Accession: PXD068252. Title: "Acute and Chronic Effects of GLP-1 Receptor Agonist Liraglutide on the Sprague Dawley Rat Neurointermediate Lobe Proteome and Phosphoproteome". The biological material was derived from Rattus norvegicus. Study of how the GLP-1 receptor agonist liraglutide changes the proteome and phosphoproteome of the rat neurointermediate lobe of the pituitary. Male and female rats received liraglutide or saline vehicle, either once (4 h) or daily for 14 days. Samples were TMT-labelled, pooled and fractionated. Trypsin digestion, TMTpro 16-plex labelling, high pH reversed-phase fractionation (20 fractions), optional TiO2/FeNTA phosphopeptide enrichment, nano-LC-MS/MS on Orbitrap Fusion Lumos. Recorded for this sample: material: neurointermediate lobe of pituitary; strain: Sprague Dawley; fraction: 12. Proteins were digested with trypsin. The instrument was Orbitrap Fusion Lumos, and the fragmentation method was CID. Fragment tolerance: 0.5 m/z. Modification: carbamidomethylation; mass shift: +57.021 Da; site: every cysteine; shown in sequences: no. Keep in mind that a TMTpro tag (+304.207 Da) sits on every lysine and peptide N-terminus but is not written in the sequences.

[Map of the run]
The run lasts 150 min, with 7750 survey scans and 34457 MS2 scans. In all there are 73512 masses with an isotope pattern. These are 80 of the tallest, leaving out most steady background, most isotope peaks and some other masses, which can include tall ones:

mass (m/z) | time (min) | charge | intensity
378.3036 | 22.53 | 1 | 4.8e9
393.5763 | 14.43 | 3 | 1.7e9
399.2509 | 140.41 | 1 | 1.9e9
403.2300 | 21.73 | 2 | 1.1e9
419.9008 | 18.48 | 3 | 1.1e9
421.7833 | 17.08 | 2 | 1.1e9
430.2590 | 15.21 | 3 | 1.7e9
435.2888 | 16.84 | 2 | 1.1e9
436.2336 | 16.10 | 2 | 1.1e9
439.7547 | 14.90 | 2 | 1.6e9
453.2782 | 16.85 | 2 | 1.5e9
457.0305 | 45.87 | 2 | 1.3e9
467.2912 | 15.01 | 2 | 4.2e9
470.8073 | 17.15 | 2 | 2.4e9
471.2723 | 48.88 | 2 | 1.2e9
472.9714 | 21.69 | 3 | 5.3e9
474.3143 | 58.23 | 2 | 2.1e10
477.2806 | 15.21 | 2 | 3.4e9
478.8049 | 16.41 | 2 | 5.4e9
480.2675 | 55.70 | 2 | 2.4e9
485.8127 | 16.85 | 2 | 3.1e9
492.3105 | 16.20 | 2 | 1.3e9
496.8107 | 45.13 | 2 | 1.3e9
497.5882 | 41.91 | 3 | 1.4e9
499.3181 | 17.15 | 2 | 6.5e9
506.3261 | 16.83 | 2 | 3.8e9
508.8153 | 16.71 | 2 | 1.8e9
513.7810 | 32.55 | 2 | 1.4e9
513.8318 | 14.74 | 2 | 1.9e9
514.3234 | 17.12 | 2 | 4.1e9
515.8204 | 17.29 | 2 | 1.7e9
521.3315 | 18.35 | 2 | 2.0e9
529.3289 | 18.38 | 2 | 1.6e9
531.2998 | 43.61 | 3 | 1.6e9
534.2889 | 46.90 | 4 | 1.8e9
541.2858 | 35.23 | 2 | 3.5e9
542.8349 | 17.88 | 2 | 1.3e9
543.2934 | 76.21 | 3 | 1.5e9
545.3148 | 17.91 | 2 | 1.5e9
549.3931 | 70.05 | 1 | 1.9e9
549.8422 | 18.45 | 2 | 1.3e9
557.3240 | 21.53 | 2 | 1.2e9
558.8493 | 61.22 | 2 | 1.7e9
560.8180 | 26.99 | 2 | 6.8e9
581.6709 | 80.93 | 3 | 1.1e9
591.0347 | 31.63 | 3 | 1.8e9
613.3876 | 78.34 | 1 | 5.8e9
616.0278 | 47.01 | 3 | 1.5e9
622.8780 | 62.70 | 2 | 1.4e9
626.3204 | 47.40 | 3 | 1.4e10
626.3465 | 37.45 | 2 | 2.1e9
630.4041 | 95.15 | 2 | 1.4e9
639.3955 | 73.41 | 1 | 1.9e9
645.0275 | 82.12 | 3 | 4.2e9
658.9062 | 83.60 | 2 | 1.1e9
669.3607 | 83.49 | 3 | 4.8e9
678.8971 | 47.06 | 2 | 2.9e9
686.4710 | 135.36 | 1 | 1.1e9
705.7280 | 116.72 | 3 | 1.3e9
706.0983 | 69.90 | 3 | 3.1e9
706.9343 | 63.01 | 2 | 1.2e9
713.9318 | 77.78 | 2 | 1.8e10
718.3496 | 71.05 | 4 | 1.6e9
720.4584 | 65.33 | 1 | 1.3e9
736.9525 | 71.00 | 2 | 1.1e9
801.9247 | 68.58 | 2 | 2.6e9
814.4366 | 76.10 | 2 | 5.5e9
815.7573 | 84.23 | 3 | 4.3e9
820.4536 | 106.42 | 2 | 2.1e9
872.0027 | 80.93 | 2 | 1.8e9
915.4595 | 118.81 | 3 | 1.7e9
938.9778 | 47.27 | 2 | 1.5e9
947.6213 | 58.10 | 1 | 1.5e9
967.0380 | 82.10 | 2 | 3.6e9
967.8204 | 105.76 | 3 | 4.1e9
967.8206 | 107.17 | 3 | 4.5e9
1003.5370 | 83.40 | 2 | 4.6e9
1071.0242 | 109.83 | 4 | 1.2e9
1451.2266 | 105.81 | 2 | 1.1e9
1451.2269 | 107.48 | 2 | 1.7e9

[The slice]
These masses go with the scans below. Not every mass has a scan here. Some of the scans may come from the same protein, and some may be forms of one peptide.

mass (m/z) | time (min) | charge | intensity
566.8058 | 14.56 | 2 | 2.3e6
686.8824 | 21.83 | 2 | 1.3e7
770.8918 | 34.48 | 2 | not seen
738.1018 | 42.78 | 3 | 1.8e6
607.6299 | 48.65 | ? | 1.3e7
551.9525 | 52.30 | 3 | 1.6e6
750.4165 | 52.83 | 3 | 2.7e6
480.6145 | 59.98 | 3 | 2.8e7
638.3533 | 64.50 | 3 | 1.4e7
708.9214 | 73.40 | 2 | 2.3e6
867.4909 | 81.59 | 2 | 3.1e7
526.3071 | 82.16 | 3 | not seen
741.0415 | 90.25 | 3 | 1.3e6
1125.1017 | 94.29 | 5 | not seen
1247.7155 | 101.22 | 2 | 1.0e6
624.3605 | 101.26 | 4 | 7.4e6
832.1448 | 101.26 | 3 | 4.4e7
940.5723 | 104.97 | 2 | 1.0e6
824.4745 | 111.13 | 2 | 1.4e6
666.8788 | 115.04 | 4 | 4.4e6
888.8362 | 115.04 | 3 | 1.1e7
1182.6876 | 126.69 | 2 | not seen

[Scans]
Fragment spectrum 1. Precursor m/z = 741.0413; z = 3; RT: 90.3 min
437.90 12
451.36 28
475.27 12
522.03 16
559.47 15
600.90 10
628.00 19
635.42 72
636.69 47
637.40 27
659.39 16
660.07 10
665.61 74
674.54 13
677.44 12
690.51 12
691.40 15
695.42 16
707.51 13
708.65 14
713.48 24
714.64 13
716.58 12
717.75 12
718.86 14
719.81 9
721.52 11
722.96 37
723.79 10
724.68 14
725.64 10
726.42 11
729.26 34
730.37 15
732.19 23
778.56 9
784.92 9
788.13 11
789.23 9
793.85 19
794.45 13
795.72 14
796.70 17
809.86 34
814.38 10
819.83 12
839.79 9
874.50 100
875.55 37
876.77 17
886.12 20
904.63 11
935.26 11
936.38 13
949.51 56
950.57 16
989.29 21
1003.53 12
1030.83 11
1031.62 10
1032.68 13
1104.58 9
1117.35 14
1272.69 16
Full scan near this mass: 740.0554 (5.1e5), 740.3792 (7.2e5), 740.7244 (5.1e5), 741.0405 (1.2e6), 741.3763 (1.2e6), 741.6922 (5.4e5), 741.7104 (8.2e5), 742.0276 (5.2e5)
Peptide: ACVPGCPATEPSPASFLR [secure]
What each peak is:
437.90,y8^2+
635.42,b3
636.69,y12^2+
665.61,b10-18^2+
674.54,b10^2+
690.51,y6
722.96,b11^2+
793.85,y15^2+
874.50,y8
875.55,y8 iso1
949.51,b6
950.57,b6 iso1
1003.53,y9
1104.58,y10
1272.69,y12

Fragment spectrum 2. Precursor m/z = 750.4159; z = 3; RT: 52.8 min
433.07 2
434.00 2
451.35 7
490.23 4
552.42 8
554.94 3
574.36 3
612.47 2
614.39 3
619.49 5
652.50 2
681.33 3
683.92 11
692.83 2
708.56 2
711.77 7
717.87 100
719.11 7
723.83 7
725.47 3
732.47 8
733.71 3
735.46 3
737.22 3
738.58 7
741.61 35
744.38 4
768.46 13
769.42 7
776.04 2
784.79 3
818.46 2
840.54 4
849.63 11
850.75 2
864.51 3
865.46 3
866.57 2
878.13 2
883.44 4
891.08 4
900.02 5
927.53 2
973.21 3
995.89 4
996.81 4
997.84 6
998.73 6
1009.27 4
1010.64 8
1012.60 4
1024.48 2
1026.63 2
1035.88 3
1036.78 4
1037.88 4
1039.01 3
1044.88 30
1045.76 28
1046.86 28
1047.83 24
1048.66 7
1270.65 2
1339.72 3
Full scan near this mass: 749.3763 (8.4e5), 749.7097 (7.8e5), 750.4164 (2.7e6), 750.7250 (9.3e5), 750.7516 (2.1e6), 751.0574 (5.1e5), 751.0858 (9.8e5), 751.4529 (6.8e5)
Peptide: KLEEEEDSETK [secure]
What each peak is:
451.35,y1
552.42,y2
619.49,b5^2+
681.33,y3
683.92,b6^2+
732.47,b7-18^2+
741.61,b7^2+
768.46,y4
769.42,y4 iso1
849.63,b9^2+
883.44,y5
900.02,b10^2+
1012.60,y6
1270.65,y8

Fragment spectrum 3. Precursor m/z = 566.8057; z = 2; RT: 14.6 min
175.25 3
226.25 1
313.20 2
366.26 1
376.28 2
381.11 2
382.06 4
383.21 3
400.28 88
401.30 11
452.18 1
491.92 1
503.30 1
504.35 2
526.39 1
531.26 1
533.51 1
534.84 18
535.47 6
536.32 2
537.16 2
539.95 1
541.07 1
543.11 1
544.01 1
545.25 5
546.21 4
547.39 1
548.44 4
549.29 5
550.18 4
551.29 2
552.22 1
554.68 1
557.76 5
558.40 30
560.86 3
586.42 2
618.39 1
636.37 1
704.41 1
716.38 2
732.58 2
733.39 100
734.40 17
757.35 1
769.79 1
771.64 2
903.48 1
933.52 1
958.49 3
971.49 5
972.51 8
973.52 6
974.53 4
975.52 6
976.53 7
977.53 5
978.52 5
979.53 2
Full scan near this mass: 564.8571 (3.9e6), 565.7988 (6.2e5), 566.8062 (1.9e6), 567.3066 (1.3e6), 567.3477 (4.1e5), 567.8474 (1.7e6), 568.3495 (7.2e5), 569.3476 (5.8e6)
Peptide: AQNDPQR [probable]
What each peak is:
175.25,y1
376.28,b1
400.28,y3
401.30,y3 iso1
733.39,b4
734.40,b4 iso1
958.49,b6

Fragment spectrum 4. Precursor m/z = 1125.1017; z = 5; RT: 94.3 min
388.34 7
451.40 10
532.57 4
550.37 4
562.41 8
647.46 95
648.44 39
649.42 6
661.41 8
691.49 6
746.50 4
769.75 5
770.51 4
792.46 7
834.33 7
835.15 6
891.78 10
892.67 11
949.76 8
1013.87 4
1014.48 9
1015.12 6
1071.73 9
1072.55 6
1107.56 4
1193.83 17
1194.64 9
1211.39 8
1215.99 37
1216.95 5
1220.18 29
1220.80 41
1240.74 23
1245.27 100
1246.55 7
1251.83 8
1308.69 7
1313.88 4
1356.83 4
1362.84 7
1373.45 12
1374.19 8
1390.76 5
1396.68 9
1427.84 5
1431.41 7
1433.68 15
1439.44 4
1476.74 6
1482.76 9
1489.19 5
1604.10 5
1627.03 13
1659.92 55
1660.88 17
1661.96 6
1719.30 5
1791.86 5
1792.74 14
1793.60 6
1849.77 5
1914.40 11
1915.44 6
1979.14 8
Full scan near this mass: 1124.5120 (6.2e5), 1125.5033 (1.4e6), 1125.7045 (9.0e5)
Peptide: VKLDEDDDEDDEDDEDDEDDDDDDFDEEETEEKVPVK [probable]
What each peak is:
451.40,y1
550.37,y2
647.46,y3
648.44,y3 iso1
746.50,y4
891.78,b10^2+
949.76,b3
1014.48,b12^2+
1071.73,b13^2+
1193.83,b5 or b15^2+
1373.45,b18^2+ or y18-17^2+
1439.44,y19^2+
1791.86,b25^2+

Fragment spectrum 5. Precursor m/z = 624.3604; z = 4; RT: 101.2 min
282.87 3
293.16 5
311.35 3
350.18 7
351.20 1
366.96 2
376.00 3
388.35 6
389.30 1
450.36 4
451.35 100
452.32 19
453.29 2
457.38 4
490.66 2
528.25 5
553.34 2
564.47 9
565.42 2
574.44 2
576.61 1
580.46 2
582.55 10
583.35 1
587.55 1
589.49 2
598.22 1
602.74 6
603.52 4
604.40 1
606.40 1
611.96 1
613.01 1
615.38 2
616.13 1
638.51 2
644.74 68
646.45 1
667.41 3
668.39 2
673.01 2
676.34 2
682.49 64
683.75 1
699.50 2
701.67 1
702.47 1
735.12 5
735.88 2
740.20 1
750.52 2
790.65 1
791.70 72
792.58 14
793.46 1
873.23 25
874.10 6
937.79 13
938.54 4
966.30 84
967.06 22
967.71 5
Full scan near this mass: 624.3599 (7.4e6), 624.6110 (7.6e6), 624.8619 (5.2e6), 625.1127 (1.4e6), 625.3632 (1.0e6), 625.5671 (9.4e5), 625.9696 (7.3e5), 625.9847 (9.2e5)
Peptide: GQVLTSQELHALYEGLK [secure]
What each peak is:
282.87,y2^2+
311.35,y3^2+
376.00,y4^2+
451.35,y1
452.32,y1 iso1
457.38,y5^2+
564.47,y2
735.12,b11^2+
791.70,b12^2+
873.23,b13^2+
937.79,b14^2+
966.30,b15^2+

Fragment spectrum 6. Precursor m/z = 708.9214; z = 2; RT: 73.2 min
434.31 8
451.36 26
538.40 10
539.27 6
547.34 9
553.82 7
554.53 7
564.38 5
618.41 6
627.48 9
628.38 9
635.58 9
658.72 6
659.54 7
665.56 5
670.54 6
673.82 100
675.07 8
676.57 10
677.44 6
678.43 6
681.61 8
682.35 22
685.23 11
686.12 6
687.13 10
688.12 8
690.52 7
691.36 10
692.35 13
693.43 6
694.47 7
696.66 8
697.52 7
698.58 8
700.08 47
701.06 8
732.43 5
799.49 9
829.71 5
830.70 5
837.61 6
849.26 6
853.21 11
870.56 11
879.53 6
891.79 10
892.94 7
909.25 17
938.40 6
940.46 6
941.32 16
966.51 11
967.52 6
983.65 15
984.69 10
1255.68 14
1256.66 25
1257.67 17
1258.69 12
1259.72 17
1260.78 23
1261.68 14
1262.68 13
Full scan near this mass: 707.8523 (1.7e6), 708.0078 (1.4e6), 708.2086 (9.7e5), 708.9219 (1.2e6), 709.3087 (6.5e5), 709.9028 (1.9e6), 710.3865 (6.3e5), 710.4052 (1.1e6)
Peptide: ELANFSK [secure]
What each peak is:
434.31,b1
451.36,y1
538.40,y2
547.34,b2
618.41,b3
700.08,prec-18^2+
732.43,b4
799.49,y4
870.56,y5
879.53,b5
966.51,b6
967.52,b6 iso1
983.65,y6
984.69,y6 iso1

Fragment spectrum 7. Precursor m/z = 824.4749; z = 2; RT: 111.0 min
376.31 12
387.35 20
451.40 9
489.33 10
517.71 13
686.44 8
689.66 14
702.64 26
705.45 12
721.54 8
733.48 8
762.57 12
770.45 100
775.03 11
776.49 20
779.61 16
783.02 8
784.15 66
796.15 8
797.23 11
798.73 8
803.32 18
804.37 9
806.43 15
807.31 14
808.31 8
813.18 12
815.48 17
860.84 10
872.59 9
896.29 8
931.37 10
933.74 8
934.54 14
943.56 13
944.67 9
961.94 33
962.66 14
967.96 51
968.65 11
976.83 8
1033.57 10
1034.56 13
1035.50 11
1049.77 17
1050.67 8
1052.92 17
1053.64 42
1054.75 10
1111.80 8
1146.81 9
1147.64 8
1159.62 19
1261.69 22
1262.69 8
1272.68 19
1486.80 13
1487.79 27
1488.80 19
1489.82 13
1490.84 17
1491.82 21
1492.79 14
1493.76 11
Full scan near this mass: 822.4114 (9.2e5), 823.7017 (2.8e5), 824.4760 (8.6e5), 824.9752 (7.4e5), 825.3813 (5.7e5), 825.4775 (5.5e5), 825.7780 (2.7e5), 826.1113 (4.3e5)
Peptide: ALSEAWALDLVR [secure]
What each peak is:
376.31,b1
387.35,y3
489.33,b2
686.44,y6
705.45,b4
776.49,b5
815.48,prec-18^2+
872.59,y7
934.54,a6
943.56,y8
944.67,y8 iso1
962.66,b6
1033.57,b7
1146.81,b8
1147.64,b8 iso1
1159.62,y10
1261.69,b9
1262.69,b9 iso1
1272.68,y11

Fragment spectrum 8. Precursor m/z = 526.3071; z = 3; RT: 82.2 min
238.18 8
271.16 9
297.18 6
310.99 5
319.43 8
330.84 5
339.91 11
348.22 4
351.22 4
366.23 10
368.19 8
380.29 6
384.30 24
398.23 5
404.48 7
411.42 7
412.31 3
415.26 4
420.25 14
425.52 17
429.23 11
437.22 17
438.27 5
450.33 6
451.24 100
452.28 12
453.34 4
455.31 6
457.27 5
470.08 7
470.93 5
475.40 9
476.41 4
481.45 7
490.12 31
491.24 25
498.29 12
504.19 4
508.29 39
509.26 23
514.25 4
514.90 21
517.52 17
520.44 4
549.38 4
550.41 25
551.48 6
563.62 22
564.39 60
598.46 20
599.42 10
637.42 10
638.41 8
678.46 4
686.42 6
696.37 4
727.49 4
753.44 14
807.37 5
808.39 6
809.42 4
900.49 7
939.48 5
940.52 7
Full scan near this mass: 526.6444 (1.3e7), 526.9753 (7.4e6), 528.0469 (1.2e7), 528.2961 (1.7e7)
Peptide: YLPGFPM[Oxidation]K [favoured]; alternatively GIPNYEFK as its M+1 isotope [outside chance]
What each peak is for the first candidate:
368.19,b4^2+
450.33,y5^2+
451.24,y1
452.28,y1 iso1
490.12,b6^2+
598.46,y2
599.42,y2 iso1
678.46,b3

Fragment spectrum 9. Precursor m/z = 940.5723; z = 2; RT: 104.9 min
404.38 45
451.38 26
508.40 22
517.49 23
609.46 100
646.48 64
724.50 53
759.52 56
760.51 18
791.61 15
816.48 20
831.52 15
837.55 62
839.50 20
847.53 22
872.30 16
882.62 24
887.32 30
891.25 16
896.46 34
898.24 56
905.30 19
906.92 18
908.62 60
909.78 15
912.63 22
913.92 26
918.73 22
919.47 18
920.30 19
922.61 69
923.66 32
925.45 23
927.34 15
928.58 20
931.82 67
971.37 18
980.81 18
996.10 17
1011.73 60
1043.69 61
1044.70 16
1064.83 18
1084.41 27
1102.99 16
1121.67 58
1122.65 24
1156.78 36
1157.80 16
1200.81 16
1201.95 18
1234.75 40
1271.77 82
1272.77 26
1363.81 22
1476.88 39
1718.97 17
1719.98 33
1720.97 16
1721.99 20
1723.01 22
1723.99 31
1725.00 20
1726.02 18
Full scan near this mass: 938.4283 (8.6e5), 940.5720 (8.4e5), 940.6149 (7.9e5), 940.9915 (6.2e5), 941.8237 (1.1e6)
Peptide: VLELGQVLDTGK [secure]
What each peak is:
404.38,b1
451.38,y1
508.40,y2
517.49,b2
609.46,y3
646.48,b3
724.50,y4
759.52,b4
760.51,b4 iso1
816.48,b5
837.55,y5
931.82,prec-18^2+
1043.69,b7
1044.70,b7 iso1
1121.67,y8
1122.65,y8 iso1
1156.78,b8
1157.80,b8 iso1
1234.75,y9
1271.77,b9
1272.77,b9 iso1
1363.81,y10
1476.88,y11

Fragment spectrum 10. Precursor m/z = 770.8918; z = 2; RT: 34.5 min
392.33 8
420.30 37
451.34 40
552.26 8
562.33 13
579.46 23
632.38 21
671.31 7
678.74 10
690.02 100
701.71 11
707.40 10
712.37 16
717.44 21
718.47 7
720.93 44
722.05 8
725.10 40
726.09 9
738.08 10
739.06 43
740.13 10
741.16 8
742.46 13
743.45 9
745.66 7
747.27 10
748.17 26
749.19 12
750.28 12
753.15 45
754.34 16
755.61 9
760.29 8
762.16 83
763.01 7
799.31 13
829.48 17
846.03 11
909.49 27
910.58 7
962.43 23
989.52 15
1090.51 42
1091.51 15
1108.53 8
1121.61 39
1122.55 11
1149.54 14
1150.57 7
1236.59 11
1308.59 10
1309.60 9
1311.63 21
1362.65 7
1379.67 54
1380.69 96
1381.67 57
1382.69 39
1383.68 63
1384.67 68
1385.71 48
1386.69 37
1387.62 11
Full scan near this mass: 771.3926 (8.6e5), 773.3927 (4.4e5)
Peptide: SCCSYQK [secure]
What each peak is:
392.33,b1
451.34,y1
552.26,b2
562.33,y2-17
579.46,y2
712.37,b3
742.46,y3
762.16,prec-18^2+
799.31,b4
829.48,y4
962.43,b5
989.52,y5
1090.51,b6
1091.51,b6 iso1
1149.54,y6
1150.57,y6 iso1

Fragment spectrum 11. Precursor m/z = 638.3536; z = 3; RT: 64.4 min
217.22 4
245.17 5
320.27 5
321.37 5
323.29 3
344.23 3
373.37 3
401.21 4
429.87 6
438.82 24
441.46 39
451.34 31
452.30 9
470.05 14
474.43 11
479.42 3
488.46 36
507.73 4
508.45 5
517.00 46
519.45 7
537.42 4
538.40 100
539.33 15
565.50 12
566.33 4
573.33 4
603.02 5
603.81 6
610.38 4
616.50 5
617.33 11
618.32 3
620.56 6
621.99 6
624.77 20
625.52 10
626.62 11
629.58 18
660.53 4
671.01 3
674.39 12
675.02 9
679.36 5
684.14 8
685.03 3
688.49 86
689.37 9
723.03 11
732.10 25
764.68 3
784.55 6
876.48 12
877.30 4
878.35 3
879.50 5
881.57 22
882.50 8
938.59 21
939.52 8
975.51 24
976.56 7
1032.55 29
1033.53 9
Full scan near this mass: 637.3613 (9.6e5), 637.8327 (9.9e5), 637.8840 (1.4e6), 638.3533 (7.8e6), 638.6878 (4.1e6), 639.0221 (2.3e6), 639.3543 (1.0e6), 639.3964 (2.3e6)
Peptide: MHSSEVGPFVSK [secure]
What each peak is:
438.82,b5^2+
441.46,y5^2+
451.34,y1
452.30,y1 iso1
470.05,y6^2+
488.46,b6^2+
517.00,b7^2+
519.45,y7^2+
538.40,y2
539.33,y2 iso1
565.50,b8^2+
573.33,b2
671.01,y10^2+
688.49,b10^2+
723.03,b11-18^2+
732.10,b11^2+
784.55,y4
876.48,b5
877.30,b5 iso1
881.57,y5
882.50,y5 iso1
938.59,y6
939.52,y6 iso1
975.51,b6
976.56,b6 iso1
1032.55,b7
1033.53,b7 iso1

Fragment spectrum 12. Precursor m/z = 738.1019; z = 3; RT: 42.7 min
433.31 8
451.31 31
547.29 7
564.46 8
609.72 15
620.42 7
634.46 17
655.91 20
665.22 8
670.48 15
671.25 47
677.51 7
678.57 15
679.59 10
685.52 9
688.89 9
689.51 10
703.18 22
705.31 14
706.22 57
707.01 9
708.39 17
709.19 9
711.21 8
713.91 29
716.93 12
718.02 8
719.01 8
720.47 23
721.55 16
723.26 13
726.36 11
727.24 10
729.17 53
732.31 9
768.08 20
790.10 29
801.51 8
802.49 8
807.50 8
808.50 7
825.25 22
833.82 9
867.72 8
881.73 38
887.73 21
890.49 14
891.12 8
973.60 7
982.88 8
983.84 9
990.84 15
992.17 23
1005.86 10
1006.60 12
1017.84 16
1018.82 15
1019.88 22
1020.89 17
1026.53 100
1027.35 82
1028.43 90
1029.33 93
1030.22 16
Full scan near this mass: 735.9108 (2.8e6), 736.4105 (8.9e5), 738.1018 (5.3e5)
Peptide: QNSPAGNKENIK [secure]
What each peak is:
451.31,y1
547.29,b2
564.46,y2
620.42,y5^2+
634.46,b3
677.51,y6^2+
678.57,y3
706.22,y7^2+
768.08,b9^2+
790.10,y9^2+
807.50,y4
833.82,y10^2+
881.73,b11^2+
890.49,y11^2+
973.60,b7

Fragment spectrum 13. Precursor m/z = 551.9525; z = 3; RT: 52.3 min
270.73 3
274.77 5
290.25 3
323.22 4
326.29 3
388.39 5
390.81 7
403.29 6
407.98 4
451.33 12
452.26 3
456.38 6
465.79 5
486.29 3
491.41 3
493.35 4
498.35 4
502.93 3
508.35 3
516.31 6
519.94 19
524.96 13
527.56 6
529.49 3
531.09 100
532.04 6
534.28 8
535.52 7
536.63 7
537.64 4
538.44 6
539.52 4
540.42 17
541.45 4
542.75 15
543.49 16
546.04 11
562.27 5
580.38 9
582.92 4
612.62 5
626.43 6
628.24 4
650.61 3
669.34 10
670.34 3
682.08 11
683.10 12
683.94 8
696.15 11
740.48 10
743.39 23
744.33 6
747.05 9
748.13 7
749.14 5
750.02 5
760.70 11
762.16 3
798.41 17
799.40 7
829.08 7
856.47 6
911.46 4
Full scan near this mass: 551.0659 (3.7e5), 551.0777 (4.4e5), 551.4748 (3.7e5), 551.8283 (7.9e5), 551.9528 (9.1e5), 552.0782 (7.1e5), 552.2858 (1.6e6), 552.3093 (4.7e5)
Peptide: STSYIEEHIDR [secure]
What each peak is:
290.25,y2
403.29,y3
456.38,y7^2+
493.35,b2
540.42,y4
541.45,y4 iso1
546.04,prec-18^3+
580.38,b3
626.43,b8^2+
669.34,y5
670.34,y5 iso1
683.10,b9^2+
740.48,b10^2+
743.39,b4
744.33,b4 iso1
798.41,y6
799.40,y6 iso1
856.47,b5
911.46,y7

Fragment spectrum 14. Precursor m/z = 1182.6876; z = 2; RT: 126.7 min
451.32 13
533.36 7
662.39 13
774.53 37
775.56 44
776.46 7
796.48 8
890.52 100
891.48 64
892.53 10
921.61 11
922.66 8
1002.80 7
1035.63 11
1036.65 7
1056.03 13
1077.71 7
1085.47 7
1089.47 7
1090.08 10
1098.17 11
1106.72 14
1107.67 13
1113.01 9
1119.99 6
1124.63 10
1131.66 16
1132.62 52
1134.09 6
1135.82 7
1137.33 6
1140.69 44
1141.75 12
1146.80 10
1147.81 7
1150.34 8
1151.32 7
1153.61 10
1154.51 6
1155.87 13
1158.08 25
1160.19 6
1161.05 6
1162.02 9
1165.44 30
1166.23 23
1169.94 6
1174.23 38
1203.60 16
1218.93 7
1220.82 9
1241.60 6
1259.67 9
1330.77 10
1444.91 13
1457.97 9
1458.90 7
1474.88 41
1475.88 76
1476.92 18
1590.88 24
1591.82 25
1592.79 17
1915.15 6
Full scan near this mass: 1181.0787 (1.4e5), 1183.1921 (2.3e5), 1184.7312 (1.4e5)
Peptide: VEELDPSALANFPLLK [secure]
What each peak is:
451.32,y1
533.36,b2
662.39,b3
774.53,y4
775.56,b4
776.46,b4 iso1
890.52,b5
891.48,b5 iso1
921.61,y5
1035.63,y6
1036.65,y6 iso1
1106.72,y7
1457.97,y11-17
1458.90,y11-17 iso1
1474.88,y11
1590.88,b12
1591.82,b12 iso1

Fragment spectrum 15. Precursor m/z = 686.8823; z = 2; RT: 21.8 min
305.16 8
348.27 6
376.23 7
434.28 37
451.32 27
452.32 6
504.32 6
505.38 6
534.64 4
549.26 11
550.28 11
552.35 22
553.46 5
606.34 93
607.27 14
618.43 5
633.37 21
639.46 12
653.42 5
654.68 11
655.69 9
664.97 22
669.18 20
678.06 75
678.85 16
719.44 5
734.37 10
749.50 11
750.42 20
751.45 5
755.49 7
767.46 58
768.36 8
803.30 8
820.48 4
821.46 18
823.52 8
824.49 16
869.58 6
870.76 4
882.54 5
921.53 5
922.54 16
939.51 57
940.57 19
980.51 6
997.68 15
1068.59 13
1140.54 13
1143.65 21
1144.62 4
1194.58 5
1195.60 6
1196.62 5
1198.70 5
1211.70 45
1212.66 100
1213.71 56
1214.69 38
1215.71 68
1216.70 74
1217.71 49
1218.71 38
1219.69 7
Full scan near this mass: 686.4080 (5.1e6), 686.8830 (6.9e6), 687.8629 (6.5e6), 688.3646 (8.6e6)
Peptide: EGDQSTK [secure]
What each peak is:
434.28,b1
451.32,y1
452.32,y1 iso1
552.35,y2
553.46,y2 iso1
606.34,b3
607.27,b3 iso1
639.46,y3
678.06,prec-18^2+
734.37,b4
749.50,y4-18
750.42,y4-17
751.45,y4-17 iso1
767.46,y4
768.36,y4 iso1
803.30,b5-18
821.46,b5
882.54,y5
921.53,y6-18
922.54,b6 or y6-17
939.51,y6
940.57,y6 iso1

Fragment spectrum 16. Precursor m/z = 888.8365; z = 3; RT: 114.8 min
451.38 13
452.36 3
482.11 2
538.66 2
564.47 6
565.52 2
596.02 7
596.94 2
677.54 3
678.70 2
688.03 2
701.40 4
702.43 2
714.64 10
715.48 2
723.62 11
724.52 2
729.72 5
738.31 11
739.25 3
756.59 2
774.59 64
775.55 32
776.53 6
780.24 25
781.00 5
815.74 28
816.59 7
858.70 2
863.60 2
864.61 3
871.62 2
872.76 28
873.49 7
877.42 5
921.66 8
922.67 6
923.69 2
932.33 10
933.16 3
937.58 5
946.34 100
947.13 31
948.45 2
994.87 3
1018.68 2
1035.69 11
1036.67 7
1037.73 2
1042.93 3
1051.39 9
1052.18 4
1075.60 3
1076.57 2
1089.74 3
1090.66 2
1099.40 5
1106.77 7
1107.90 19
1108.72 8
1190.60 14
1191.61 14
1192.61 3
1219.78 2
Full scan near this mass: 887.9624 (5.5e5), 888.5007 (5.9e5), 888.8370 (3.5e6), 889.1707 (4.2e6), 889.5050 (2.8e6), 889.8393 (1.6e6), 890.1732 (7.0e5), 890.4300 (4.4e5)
Relative to scan 14, the neutral mass is about 300.13 Da heavier. The peaks in common include that scan's y1, y4, y5, y6 and y7. Shifted by that mass: scan 14's b4 to 1075.60 (b6 here), b5 to 1190.60 (b7 here).
Peptide: YHVEELDPSALANFPLLK [secure]
What each peak is:
451.38,y1
452.36,y1 iso1
564.47,y2
565.52,y2 iso1
677.54,y3
688.03,b9^2+
714.64,b10-18^2+
723.62,b10^2+
738.31,y11^2+
774.59,y4
775.55,y4 iso1
780.24,b11^2+
815.74,b12^2+
872.76,b13^2+
921.66,y5
946.34,b14^2+
1035.69,y6
1036.67,y6 iso1
1051.39,b16^2+
1075.60,b6
1089.74,y7-17
1090.66,y7-17 iso1
1106.77,y7
1107.90,b17^2+
1190.60,b7
1219.78,y8

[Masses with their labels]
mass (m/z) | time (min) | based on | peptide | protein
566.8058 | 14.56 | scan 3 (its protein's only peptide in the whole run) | AQNDPQR | Tmem260 (rests on one peptide)
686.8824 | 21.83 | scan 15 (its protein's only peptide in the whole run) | EGDQSTK | Acot11 (rests on one peptide)
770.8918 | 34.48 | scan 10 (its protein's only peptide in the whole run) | SCCSYQK | Myrip (rests on one peptide)
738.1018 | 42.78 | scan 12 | QNSPAGNKENIK | Atxn2
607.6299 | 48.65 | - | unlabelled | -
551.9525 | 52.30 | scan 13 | STSYIEEHIDR | Vps33b
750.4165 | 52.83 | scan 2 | KLEEEEDSETK | Vps33b
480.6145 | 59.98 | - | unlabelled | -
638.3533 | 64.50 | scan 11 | MHSSEVGPFVSK | Auh
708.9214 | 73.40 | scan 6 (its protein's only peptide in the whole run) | ELANFSK | Rbis (rests on one peptide)
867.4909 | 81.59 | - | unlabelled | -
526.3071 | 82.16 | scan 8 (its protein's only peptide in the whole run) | YLPGFPM[Oxidation]K (uncertain) | Aloxe3, if the peptide is right (rests on one peptide)
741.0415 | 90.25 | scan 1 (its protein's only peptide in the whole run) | ACVPGCPATEPSPASFLR | Sbf1 (rests on one peptide)
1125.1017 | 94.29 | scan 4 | VKLDEDDDEDDEDDEDDEDDDDDDFDEEETEEKVPVK | Npm1
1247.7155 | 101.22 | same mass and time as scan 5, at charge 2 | GQVLTSQELHALYEGLK | Pdxk
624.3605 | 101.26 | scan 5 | GQVLTSQELHALYEGLK | Pdxk
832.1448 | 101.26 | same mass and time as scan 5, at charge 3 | GQVLTSQELHALYEGLK | Pdxk
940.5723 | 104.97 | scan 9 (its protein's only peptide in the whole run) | VLELGQVLDTGK | Cnpy4 (rests on one peptide)
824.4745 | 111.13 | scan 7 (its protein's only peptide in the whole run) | ALSEAWALDLVR | Mocs3 (rests on one peptide)
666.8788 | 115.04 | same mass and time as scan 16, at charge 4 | YHVEELDPSALANFPLLK | Gsta3
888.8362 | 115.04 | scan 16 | YHVEELDPSALANFPLLK | Gsta3
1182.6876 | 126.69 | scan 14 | VEELDPSALANFPLLK | Gsta3

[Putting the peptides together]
- Scans 2 and 13: 2 peptides of Vacuolar protein sorting-associated protein 33B (Vps33b, Q63616). These scans cover residues 209-219 and 379-389 of its 617 residues.
- Scans 14 and 16: 2 peptides of Glutathione S-transferase alpha-3 (Gsta3, P04904). These scans cover residues 165-182 of its 221 residues.